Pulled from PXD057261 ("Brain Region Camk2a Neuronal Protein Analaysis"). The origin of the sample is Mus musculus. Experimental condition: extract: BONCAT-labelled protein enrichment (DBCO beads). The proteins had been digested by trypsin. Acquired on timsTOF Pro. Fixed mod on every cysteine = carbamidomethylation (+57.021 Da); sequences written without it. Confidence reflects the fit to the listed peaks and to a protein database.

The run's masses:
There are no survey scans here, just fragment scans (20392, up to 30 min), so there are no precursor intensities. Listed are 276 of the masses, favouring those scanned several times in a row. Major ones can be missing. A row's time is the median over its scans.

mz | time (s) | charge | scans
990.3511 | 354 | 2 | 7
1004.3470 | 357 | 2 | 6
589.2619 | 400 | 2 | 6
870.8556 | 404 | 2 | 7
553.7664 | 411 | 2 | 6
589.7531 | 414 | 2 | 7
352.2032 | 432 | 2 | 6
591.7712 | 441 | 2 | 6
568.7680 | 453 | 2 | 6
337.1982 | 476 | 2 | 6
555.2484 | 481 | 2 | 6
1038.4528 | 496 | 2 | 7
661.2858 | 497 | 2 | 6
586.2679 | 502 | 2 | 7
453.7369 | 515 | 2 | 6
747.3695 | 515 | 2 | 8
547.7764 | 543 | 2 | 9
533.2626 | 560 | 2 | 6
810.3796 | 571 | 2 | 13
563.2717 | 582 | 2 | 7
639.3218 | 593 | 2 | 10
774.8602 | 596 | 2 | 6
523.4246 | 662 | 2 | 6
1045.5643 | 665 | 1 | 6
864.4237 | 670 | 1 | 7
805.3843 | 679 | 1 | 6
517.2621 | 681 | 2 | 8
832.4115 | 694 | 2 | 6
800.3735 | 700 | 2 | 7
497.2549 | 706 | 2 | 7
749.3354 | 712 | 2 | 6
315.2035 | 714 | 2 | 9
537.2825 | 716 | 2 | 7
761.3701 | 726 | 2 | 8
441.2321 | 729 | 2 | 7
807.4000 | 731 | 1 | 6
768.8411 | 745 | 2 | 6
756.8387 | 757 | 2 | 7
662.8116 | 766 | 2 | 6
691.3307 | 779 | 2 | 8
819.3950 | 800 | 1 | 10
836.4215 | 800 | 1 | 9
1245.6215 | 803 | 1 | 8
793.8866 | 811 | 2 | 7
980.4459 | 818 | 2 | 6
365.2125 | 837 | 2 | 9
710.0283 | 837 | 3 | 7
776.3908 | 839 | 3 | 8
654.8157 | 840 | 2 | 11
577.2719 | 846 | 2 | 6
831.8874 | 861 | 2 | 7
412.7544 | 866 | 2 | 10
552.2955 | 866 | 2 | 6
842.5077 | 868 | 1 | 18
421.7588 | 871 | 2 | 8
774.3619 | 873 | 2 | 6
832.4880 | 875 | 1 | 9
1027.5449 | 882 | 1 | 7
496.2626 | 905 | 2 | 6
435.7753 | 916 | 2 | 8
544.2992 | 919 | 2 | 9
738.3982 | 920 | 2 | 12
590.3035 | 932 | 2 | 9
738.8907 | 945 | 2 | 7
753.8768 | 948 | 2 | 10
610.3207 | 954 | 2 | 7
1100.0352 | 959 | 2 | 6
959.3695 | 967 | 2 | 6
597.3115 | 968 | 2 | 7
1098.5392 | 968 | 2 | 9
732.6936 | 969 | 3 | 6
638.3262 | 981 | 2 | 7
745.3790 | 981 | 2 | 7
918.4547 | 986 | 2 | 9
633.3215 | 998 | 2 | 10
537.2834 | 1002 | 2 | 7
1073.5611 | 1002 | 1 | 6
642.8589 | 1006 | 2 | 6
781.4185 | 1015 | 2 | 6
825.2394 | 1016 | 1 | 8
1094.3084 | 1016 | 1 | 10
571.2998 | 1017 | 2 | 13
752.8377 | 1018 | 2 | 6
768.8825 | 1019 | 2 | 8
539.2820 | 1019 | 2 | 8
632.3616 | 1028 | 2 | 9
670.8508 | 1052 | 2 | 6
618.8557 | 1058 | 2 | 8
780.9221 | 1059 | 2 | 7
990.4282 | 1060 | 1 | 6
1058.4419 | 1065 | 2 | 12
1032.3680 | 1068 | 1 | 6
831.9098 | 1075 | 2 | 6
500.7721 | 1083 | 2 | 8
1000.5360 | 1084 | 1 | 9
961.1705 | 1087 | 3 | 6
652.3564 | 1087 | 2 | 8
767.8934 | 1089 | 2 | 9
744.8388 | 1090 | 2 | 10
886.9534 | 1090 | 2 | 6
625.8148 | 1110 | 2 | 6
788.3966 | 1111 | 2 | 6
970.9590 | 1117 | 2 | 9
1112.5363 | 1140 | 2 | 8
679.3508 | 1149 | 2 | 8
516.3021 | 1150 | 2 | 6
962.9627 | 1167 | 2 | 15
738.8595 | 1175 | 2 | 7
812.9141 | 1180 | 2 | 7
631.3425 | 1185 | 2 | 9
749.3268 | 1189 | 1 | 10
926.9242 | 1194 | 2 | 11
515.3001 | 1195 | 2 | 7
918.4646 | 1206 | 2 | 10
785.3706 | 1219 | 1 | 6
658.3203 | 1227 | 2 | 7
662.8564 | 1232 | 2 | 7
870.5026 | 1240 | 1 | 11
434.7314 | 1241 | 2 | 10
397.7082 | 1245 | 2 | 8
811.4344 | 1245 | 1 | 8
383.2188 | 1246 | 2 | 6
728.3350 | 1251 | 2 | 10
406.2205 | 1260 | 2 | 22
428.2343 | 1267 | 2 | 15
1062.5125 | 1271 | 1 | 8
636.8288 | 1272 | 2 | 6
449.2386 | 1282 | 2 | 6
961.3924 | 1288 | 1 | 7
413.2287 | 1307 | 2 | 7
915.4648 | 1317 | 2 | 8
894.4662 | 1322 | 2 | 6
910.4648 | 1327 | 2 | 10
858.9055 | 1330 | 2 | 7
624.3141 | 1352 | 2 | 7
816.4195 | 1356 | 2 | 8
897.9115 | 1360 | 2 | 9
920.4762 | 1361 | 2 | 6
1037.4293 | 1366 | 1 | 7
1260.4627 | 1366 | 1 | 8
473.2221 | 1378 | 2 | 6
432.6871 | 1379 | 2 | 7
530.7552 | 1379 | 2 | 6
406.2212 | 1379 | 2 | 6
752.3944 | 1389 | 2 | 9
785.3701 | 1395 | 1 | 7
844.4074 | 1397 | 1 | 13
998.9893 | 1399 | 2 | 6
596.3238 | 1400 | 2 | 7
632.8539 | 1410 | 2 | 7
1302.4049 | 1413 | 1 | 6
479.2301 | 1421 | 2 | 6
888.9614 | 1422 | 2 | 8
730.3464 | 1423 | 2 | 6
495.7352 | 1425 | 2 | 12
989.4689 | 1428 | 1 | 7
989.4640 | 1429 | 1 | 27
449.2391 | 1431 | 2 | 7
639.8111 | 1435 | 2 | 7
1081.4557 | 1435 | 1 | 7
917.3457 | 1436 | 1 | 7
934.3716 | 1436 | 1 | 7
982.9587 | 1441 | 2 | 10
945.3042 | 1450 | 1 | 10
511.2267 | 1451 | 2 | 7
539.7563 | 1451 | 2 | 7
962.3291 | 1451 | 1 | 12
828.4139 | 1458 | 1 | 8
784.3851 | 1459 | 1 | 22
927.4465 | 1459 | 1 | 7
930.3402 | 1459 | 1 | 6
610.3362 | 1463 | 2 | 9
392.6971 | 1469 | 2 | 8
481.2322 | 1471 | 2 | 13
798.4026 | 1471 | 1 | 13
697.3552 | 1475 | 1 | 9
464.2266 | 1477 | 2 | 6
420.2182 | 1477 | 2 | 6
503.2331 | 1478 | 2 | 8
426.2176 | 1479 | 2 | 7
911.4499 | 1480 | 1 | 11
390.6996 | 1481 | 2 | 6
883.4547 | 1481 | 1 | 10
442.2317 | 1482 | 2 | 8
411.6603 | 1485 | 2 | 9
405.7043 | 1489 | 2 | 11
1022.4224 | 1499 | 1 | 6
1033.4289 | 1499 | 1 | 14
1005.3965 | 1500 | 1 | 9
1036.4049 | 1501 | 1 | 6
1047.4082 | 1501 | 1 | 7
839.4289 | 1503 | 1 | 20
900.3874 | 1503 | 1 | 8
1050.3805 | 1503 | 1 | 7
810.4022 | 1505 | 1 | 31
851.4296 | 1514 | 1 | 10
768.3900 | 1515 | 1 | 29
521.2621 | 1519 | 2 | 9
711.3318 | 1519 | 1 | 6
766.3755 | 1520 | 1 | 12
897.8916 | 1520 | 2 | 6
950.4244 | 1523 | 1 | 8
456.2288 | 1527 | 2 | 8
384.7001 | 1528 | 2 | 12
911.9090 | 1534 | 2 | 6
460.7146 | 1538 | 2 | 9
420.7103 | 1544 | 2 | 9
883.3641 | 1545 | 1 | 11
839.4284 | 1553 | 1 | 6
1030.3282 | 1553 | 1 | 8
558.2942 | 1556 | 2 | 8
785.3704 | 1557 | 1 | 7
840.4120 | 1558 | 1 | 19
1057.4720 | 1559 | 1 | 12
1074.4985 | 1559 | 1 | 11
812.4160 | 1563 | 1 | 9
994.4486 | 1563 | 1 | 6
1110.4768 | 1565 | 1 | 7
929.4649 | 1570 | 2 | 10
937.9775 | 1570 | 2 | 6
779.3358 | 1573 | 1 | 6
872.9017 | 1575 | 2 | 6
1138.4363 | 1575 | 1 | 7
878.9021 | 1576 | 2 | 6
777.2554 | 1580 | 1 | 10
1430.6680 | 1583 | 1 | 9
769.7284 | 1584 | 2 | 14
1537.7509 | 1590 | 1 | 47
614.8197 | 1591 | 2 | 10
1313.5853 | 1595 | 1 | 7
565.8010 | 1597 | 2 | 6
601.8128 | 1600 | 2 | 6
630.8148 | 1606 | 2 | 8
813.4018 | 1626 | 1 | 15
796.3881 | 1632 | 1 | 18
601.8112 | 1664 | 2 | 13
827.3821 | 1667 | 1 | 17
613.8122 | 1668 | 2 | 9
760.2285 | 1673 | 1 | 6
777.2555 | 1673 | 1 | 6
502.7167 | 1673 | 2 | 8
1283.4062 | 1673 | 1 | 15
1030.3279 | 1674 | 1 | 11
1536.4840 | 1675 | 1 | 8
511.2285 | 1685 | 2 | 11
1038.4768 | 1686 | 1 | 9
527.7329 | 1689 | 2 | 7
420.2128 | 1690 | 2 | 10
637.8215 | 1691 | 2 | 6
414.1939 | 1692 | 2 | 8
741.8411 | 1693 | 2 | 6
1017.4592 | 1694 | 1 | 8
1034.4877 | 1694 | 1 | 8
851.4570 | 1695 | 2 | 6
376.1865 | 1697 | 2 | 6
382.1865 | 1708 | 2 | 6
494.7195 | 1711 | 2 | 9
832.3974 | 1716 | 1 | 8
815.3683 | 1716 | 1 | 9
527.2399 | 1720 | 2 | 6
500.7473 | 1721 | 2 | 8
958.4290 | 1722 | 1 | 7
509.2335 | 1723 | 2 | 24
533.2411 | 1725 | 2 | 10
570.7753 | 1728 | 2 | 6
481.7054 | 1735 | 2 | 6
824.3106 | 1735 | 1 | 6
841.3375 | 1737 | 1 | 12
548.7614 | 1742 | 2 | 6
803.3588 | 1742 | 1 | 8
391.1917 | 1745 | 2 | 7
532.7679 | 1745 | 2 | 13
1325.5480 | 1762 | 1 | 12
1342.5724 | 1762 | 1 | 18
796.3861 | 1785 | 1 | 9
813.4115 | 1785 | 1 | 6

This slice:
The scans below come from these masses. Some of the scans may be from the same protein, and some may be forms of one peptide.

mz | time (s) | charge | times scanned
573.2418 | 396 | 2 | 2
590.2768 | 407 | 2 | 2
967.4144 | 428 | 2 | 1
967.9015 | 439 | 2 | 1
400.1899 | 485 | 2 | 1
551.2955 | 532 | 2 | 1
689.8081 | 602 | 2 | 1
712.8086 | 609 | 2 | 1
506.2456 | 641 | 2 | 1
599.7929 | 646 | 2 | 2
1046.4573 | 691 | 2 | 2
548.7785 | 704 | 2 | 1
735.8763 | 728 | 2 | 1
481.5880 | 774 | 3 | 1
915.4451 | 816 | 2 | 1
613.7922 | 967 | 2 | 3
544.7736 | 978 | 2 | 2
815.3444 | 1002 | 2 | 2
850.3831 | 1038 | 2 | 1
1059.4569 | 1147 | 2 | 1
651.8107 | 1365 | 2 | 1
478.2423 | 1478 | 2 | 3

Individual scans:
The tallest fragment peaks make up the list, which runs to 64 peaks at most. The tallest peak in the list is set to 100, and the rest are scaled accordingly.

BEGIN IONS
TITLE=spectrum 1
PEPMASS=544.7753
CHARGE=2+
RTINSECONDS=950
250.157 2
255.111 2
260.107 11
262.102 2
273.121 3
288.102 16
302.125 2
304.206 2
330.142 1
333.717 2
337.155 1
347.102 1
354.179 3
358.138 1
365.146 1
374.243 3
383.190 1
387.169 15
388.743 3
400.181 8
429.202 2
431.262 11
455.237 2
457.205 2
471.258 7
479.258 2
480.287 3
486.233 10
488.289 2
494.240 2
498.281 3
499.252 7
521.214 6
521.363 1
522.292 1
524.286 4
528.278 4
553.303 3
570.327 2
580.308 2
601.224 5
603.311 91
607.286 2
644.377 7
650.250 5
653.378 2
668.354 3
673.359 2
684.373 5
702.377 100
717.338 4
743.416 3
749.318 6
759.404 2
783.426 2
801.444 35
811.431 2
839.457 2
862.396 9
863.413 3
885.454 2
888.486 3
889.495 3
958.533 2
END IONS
Potential peptides:
1. (fo)-CVVVGDGAVGK (0.90)
Peak annotations:
702.377: y8
603.311: y7
801.444: y9
288.102: b2
387.169: b3
431.262: y5
260.107: a2
486.233: b4
684.373: y8-H2O
528.278: y6-H2O
374.243: y4
783.426: y9-H2O

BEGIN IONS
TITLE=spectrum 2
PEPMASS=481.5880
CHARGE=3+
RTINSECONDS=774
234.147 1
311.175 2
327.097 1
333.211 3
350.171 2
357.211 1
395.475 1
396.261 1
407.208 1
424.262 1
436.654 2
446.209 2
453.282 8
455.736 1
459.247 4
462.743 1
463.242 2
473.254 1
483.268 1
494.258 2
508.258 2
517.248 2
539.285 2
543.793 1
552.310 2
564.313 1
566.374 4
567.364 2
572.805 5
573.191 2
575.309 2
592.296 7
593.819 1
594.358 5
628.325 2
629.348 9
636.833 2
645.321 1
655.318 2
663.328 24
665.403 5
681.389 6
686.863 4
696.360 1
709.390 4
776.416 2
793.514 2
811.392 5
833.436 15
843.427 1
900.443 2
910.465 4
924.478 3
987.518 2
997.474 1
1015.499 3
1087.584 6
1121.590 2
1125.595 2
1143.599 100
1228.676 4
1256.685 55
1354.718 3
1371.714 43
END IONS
Potential peptides:
1. AVEGVQYIADHLK (0.55)
Peak annotations:
1143.599: y10
1371.714: y12
592.296: b11++
1354.718: y12-NH3
1125.595: y10-H2O
494.258: y8++
987.518: y8
636.833: y11++
628.325: y11-NH3++
843.427: b8-NH3
543.793: y9++

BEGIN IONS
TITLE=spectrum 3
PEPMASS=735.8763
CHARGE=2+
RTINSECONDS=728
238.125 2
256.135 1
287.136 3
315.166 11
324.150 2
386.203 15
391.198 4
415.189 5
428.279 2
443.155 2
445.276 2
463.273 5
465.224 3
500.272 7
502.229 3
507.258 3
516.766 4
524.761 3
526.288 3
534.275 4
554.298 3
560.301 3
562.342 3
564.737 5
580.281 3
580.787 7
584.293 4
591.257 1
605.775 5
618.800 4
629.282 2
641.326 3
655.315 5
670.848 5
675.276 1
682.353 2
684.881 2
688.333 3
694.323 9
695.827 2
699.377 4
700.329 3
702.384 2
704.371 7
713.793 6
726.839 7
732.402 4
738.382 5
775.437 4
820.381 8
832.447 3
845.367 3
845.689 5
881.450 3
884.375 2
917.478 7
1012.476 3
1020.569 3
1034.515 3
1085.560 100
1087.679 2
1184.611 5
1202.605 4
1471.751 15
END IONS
Potential peptides:
1. ASGAVPASQAADGLGAK (0.90)
Peak annotations:
1085.560: y12
386.203: b5
315.166: SGAV internal
917.478: y10
1184.611: y13
584.293: y13-NH3++
534.275: y12-H2O++
560.301: y6
641.326: b8
287.136: b4
554.298: b7
445.276: y5
702.384: y8

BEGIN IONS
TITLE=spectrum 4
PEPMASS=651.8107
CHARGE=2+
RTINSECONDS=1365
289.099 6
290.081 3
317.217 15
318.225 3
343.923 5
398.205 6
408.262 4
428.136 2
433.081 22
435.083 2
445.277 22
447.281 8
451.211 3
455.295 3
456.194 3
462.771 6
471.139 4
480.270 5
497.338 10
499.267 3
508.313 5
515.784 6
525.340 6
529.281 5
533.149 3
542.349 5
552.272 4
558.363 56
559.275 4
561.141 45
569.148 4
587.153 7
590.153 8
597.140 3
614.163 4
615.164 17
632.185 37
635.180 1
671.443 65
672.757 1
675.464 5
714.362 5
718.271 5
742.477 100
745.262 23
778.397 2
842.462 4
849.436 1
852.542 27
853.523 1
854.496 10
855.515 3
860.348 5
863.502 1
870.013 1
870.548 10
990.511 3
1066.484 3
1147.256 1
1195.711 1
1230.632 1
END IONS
Potential peptides: no confident match

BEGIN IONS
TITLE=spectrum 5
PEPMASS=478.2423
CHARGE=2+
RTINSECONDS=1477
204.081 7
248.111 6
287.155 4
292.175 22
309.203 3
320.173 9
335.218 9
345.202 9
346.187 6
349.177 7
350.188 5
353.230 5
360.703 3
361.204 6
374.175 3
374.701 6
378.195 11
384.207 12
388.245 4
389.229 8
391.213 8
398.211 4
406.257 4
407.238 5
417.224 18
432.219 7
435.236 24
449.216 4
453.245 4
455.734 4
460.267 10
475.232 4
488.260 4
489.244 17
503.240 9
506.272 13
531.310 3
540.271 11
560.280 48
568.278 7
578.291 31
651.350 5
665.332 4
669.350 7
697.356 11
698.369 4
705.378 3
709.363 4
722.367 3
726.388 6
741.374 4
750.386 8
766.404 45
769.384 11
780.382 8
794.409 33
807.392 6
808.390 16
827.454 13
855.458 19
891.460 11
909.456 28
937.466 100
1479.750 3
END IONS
Potential peptides: unassigned

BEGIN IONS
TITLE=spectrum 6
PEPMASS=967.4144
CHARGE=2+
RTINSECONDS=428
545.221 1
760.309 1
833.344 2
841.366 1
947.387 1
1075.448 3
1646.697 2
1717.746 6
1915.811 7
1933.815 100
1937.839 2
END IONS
Potential peptides:
1. SEAGAEGGTVQNGCQDEPK (0.90)
Peak annotations:
1933.815: prec
1717.746: y17
1075.448: y9
833.344: y7
1646.697: y16
947.387: y8
760.309: b9
841.366: b10-H2O
545.221: b6

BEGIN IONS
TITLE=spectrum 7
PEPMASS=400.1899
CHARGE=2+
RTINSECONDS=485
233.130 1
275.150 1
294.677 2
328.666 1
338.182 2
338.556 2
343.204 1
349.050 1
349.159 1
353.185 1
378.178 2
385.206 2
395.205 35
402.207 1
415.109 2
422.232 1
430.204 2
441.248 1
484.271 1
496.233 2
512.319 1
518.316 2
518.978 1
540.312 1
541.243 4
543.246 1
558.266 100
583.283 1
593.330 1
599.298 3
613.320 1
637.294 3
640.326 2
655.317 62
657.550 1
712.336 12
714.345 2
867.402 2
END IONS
Potential peptides:
1. SGPYGYR (0.99)
Peak annotations:
558.266: y4
655.317: y5
395.205: y3
712.336: y6
541.243: y4-NH3
338.182: y2
378.178: y3-NH3

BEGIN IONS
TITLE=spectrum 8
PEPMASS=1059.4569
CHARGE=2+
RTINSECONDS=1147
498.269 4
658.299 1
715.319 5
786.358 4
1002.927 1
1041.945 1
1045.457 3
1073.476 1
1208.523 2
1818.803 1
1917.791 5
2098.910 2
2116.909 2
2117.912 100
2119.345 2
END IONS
Potential peptides:
1. ISTLGDCYYCVAGCPEPR (0.90)
Peak annotations:
2117.912: prec
715.319: y6
1917.791: y16
498.269: y4
786.358: y7
1045.457: y9
1208.523: y10
1002.927: y17++
1073.476: b9
658.299: y5

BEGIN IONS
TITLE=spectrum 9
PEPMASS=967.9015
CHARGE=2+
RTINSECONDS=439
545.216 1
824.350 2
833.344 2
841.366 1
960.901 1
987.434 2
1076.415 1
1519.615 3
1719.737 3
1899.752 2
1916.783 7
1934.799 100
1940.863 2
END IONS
Relative to scan 6, this peptide measures about 0.97 Da heavier. The peaks in common include scan 6's b6 and y7. Moved by the same mass: scan 6's y9 to 1076.415.
Potential peptides:
1. SEAGAEGGTVQN(deam)GCQDEPK (0.90)
Peak annotations:
1934.799: prec
1519.615: y14
987.434: b11
824.350: y16++
833.344: y7
841.366: b10-H2O
1076.415: y9
545.216: b6

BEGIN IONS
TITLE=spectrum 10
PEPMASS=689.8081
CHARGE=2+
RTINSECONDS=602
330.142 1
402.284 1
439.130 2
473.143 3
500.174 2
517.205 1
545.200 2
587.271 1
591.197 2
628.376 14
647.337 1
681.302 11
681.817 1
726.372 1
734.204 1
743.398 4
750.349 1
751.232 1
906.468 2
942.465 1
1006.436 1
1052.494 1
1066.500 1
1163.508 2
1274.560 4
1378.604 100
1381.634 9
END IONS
Potential peptides:
1. (pyro)-ESNCYDPERVK (0.70)
Peak annotations:
1378.604: prec
628.376: y5
681.302: prec-NH3++
743.398: y6
473.143: b4
439.130: CYD internal
1163.508: y9-NH3
906.468: y7
751.232: b6
734.204: b6-NH3
1066.500: y8
726.372: y6-NH3
402.284: y3

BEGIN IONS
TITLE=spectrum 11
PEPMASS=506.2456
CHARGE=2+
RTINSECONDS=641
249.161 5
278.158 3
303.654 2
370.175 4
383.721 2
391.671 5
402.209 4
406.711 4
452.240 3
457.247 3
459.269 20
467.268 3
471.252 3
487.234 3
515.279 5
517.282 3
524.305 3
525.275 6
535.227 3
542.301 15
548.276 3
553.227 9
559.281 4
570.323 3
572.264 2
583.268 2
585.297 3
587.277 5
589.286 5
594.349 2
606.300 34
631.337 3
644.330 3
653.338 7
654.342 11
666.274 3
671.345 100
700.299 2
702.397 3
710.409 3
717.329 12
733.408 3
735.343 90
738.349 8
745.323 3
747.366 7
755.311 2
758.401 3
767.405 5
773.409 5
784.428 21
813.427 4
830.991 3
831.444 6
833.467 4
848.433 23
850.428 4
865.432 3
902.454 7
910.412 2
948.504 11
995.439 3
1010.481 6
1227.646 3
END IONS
Potential peptides:
1. YLEM(ox)GINR (0.90)
Peak annotations:
671.345: y6-CH4SO
735.343: y6
606.300: y5
848.433: y7
784.428: y7-CH4SO
459.269: y4
542.301: y5-CH4SO
717.329: y6-H2O
553.227: b4
249.161: a2
589.286: y5-NH3
535.227: b4-H2O
303.654: y5++

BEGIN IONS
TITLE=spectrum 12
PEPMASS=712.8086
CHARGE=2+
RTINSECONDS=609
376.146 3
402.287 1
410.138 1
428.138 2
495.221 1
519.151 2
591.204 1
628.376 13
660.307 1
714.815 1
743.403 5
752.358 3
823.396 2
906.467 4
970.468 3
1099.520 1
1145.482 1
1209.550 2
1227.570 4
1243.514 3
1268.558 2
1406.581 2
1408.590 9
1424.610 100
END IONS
Potential peptides:
1. (fo)-ESNCYDPERVK (0.30)
Peak annotations:
1424.610: prec
628.376: y5
743.403: y6
906.467: y7
519.151: b4
402.287: y3

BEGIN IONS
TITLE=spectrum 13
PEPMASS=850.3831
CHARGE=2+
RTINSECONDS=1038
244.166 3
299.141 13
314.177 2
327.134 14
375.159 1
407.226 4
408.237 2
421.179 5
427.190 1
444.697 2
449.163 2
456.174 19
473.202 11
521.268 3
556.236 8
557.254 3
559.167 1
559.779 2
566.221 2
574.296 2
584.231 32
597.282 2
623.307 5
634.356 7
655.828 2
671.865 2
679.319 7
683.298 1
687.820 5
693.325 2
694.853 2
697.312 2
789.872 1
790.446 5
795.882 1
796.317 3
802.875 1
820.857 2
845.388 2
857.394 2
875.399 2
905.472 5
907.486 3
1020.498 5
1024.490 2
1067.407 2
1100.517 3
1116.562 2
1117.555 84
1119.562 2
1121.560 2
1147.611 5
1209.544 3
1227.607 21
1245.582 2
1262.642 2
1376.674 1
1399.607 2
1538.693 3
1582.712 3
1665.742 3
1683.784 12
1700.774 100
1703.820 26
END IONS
Potential peptides: not identified
Part of the spectrum fits: YYEQPDNGVLNYPK (2+), giving y2 244.166, b2 327.134, y3 407.226, b3 456.174, y4 521.268, b4 584.231, y5 634.356, y7 790.446, b6 796.317, y10 1116.562

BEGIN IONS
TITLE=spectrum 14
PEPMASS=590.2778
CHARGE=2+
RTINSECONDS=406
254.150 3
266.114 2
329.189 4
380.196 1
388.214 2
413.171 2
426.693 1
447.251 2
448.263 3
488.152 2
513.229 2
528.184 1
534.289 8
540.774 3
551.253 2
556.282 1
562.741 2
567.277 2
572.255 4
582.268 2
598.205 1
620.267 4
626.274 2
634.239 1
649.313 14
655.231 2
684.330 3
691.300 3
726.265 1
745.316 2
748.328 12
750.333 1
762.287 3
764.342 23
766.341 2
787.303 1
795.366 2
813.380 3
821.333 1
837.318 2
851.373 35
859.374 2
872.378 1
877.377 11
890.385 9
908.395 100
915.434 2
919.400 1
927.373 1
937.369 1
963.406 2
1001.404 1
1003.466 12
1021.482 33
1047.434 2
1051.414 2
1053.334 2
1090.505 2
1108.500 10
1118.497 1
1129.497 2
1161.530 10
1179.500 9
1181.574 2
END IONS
Potential peptides:
1. ASLGSDDSTQAK (0.99)
Peak annotations:
908.395: y9
851.373: y8
1021.482: y10
764.342: y7
649.313: y6
1003.466: y10-H2O
1108.500: y11
890.385: y9-H2O
534.289: y5
254.150: b3-H2O
1090.505: y11-H2O
447.251: y4
513.229: b6-H2O

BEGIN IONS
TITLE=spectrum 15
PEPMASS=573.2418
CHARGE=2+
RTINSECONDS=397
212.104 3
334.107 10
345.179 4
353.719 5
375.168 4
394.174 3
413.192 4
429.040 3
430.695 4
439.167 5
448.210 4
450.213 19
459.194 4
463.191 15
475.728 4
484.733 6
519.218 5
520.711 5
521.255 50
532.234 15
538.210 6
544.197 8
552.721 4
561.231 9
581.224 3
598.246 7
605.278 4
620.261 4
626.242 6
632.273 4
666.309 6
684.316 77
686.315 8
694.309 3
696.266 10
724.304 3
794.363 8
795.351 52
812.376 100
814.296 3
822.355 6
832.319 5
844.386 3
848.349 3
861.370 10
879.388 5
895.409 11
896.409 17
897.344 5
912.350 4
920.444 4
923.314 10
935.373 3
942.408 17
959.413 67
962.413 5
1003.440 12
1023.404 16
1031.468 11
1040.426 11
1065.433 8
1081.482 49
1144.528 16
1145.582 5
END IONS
Potential peptides:
1. DAM(ox)QYASESK (0.99)
Peak annotations:
812.376: y7
684.316: y6
959.413: y8
795.351: y7-NH3
521.255: y5
450.213: y4
895.409: y8-CH4SO
334.107: b3
696.266: b6
561.231: b5-CH4SO
794.363: y7-H2O
666.309: y6-H2O
439.167: M(ox)QY internal
912.350: b8
345.179: y3-H2O
935.373: b9-CH4SO

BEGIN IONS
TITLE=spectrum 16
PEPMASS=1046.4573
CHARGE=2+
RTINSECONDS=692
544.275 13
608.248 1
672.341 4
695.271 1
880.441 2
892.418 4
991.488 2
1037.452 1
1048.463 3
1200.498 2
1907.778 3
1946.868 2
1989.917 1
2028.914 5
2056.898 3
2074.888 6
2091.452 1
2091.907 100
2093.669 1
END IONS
Potential peptides:
1. ALMM(diox)ESGTTM(ox)VGYQPQGDK (0.25)
2. ALM(diox)MESGTTM(ox)VGYQPQGDK (0.15)
Positional isomers that this scan does not fully resolve.
Peak annotations under the best match:
2091.907: prec
544.275: y5
672.341: y6
892.418: y8
1907.778: y17
991.488: y9
1200.498: b11
608.248: b5
695.271: b6
1037.452: prec-H2O++

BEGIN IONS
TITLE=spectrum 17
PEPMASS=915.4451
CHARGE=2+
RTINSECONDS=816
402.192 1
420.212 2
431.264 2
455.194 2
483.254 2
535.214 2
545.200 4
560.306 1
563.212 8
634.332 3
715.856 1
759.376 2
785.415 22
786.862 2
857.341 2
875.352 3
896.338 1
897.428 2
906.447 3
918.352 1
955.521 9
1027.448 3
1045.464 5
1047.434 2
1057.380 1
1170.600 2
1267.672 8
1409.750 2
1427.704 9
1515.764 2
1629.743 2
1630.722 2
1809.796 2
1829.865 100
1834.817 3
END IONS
Potential peptides:
1. SLDSCPSQGLPQEGQVK (0.99)
Peak annotations:
1829.865: prec
785.415: y7
1427.704: y13
955.521: y9
1267.672: y12
563.212: b5
1045.464: b10
545.200: b5-H2O
634.332: y12++
875.352: b8
1027.448: b10-H2O
906.447: prec-H2O++
483.254: PSQGL internal
1629.743: y15
535.214: a5
1170.600: y11
857.341: b8-H2O
431.264: y4
560.306: y5

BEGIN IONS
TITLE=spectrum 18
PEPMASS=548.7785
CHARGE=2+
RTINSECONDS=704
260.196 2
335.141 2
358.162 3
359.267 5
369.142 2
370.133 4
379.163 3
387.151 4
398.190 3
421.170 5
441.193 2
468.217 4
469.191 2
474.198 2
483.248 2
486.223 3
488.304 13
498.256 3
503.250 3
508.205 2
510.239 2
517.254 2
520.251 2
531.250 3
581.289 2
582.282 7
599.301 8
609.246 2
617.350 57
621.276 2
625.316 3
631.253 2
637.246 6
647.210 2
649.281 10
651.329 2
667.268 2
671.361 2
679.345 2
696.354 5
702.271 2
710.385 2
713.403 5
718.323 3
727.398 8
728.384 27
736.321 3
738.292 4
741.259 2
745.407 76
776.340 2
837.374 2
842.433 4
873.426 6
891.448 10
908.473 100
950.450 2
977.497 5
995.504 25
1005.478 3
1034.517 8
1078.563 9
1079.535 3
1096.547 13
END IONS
Potential peptides:
1. TSYQEEVIK (0.99)
Peak annotations:
908.473: y7
745.407: y6
617.350: y5
728.384: y6-NH3
995.504: y8
1096.547: prec
488.304: y4
891.448: y7-NH3
727.398: y6-H2O
977.497: y8-H2O
359.267: y3
421.170: YQE internal
738.292: b6
387.151: QEE internal
498.256: y8++
358.162: EEV internal
486.223: QEEV internal
379.163: SYQ internal
837.374: b7
260.196: y2
950.450: b8
369.142: QEE-H2O internal
609.246: b5
508.205: SYQE internal

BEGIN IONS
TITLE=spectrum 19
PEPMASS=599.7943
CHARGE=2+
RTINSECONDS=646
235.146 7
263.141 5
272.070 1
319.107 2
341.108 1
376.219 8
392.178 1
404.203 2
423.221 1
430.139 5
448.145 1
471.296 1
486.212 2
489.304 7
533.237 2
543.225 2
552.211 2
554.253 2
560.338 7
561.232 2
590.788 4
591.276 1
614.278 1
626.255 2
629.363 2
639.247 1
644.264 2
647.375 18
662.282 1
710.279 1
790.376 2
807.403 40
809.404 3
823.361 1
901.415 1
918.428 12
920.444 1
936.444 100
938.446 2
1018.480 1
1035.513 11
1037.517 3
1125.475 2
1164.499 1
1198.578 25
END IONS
Potential peptides:
1. YVECSALTQK (0.99)
Peak annotations:
936.444: y8
807.403: y7
1198.578: prec
647.375: y6
918.428: y8-H2O
1035.513: y9
376.219: y3
560.338: y5
489.304: y4
235.146: a2
263.141: b2
590.788: prec-H2O++
790.376: y7-NH3
629.363: y6-H2O
552.211: b4
319.107: CSA internal
404.203: y7++
392.178: b3
710.279: b6
1018.480: y9-NH3
823.361: b7
471.296: y4-H2O
591.276: prec-NH3++
639.247: b5

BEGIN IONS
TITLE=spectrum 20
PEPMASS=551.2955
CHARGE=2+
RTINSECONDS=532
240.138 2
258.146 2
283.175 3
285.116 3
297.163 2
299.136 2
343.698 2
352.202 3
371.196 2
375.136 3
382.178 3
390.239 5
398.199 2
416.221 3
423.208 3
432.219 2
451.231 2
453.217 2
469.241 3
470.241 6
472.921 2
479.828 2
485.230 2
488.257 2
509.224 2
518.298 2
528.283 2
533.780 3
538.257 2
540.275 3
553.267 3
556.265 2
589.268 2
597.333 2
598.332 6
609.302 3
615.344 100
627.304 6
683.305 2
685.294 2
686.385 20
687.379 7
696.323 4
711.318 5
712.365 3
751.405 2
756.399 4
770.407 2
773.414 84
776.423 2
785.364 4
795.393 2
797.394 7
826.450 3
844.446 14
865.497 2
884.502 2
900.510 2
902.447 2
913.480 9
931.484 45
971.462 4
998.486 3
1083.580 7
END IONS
Potential peptides:
1. GLSASAPQTAAK (0.99)
Peak annotations:
615.344: y6
773.414: y8
931.484: y10
686.385: y7
844.446: y9
913.480: y10-H2O
390.239: y4
756.399: y8-NH3
712.365: b8
826.450: y9-H2O
469.241: b6-H2O
416.221: b5
343.698: y7++
258.146: b3
597.333: y6-H2O
398.199: b5-H2O
240.138: b3-H2O
518.298: y5
795.393: b9-H2O

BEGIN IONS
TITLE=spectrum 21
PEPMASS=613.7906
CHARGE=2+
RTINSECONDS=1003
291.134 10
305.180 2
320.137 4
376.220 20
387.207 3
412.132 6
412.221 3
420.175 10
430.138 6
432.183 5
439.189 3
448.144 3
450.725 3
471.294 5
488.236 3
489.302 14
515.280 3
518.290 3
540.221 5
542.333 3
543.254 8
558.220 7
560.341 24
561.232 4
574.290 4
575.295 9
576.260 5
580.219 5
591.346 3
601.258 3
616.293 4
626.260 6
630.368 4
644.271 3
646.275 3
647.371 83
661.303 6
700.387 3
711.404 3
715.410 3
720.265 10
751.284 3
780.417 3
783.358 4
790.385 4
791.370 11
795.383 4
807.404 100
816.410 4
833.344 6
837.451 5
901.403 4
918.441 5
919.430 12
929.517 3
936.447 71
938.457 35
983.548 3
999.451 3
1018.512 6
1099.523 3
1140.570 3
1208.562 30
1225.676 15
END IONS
Compared with scan 19, this peptide measures about 27.99 Da heavier. The peaks in common include that scan's y3, y4, y5, y6, y7 and y8. Shifted by that mass: that scan's b2 to 291.134, b3 to 420.175.
Potential peptides:
1. (fo)-YVECSALTQK (0.85)
Peak annotations:
807.404: y7
647.371: y6
936.447: y8
560.341: y5
376.220: y3
489.302: y4
420.175: b3
720.265: b6-H2O
291.134: b2
833.344: b7-H2O
471.294: y4-H2O
918.441: y8-H2O
542.333: y5-H2O

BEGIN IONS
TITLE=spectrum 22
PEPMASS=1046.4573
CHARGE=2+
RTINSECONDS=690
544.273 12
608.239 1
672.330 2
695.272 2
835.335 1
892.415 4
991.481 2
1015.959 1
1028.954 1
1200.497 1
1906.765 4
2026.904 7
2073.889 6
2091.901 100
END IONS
Potential peptides:
1. ALMM(diox)ESGTTM(ox)VGYQPQGDK (0.20)
2. ALM(diox)MESGTTM(ox)VGYQPQGDK (0.15)
Positional isomers that this scan does not fully resolve.
Peak annotations under the best match:
2091.901: prec
544.273: y5
892.415: y8
991.481: y9
672.330: y6
695.272: b6
1200.497: b11
608.239: b5
835.335: b8-H2O

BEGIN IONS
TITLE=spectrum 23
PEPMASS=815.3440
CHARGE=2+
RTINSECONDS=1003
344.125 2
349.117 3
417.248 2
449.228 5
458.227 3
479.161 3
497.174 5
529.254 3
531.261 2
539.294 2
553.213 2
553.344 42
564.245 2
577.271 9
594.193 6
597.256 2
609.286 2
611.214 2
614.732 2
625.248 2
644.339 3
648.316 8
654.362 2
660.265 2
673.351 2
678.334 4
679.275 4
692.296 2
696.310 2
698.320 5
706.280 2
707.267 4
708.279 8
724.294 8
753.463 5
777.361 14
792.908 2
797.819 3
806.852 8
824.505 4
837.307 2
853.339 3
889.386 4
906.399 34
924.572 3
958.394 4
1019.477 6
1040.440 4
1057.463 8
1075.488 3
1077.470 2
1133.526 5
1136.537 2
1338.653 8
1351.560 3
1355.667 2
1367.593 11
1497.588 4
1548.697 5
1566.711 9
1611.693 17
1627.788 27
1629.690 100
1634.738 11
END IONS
Potential peptides:
1. FDSM(ox)NLEEACLER (0.99)
Peak annotations:
1629.690: prec
906.399: y7
777.361: y6
1367.593: y11
577.271: y4
724.294: b6
648.316: y5
594.193: b5-NH3
1019.477: y8
1133.526: y9
497.174: b4
707.267: b6-NH3
889.386: y7-NH3
853.339: b7
349.117: SM(ox)N internal
479.161: b4-H2O
417.248: y3
706.280: b6-H2O
611.214: b5

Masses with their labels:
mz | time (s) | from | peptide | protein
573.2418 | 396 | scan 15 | DAM(ox)QYASESK | Cltc
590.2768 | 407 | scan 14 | ASLGSDDSTQAK | Adcy9
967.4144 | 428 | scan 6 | SEAGAEGGTVQNGCQDEPK | Adcy9
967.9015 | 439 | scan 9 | SEAGAEGGTVQN(deam)GCQDEPK | Adcy9
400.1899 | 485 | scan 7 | SGPYGYR | Pclo
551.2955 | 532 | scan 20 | GLSASAPQTAAK | Btbd8
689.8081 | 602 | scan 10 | (pyro)-ESNCYDPERVK (uncertain) | Cltc, if the peptide is right
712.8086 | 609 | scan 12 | (fo)-ESNCYDPERVK (only a guess) | Cltc, if the peptide is right
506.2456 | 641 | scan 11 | YLEM(ox)GINR | Pclo
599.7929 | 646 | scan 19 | YVECSALTQK | Cdc42 (or a close relative)
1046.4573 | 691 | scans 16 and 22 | ALMM(diox)ESGTTM(ox)VGYQPQGDK (only a guess) | Gad1, if the peptide is right
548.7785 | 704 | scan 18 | TSYQEEVIK | Adcy9
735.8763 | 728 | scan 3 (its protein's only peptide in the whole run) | ASGAVPASQAADGLGAK | Zbtb47 (rests on one peptide)
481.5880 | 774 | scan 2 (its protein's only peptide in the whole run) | AVEGVQYIADHLK (uncertain) | Chrna4, if the peptide is right (rests on one peptide)
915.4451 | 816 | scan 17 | SLDSCPSQGLPQEGQVK | Btbd8
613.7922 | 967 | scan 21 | (fo)-YVECSALTQK | Cdc42 (or a close relative)
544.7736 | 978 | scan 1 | (fo)-CVVVGDGAVGK | Cdc42 (or a close relative)
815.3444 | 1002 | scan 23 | FDSM(ox)NLEEACLER | Adcy9
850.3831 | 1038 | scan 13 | not assigned | -
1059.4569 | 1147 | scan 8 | ISTLGDCYYCVAGCPEPR | Adcy9
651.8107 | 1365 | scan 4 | not assigned | -
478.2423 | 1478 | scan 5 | not assigned | -

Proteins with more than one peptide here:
- Scans 1, 19 and 21: 2 peptides of Cell division control protein 42 homolog (Cdc42, P60766). These scans cover residues 6-16 and 154-163 of its 191 residues. Each could also come from a close relative.
- Scans 6, 8, 9, 14, 18 and 23: 5 peptides of Adenylate cyclase type 9 (Adcy9, P51830). These scans cover residues 95-107, 438-455, 641-659, 765-773 and 1291-1302 of its 1353 residues.
- Scans 7 and 11: 2 peptides of Protein piccolo (Pclo, Q9QYX7). These scans cover residues 2908-2914 and 3728-3735 of its 5068 residues.
- Scans 17 and 20: 2 peptides of BTB/POZ domain-containing protein 8 (Btbd8, D3YUB6). These scans cover residues 809-820 and 1563-1579 of its 1751 residues.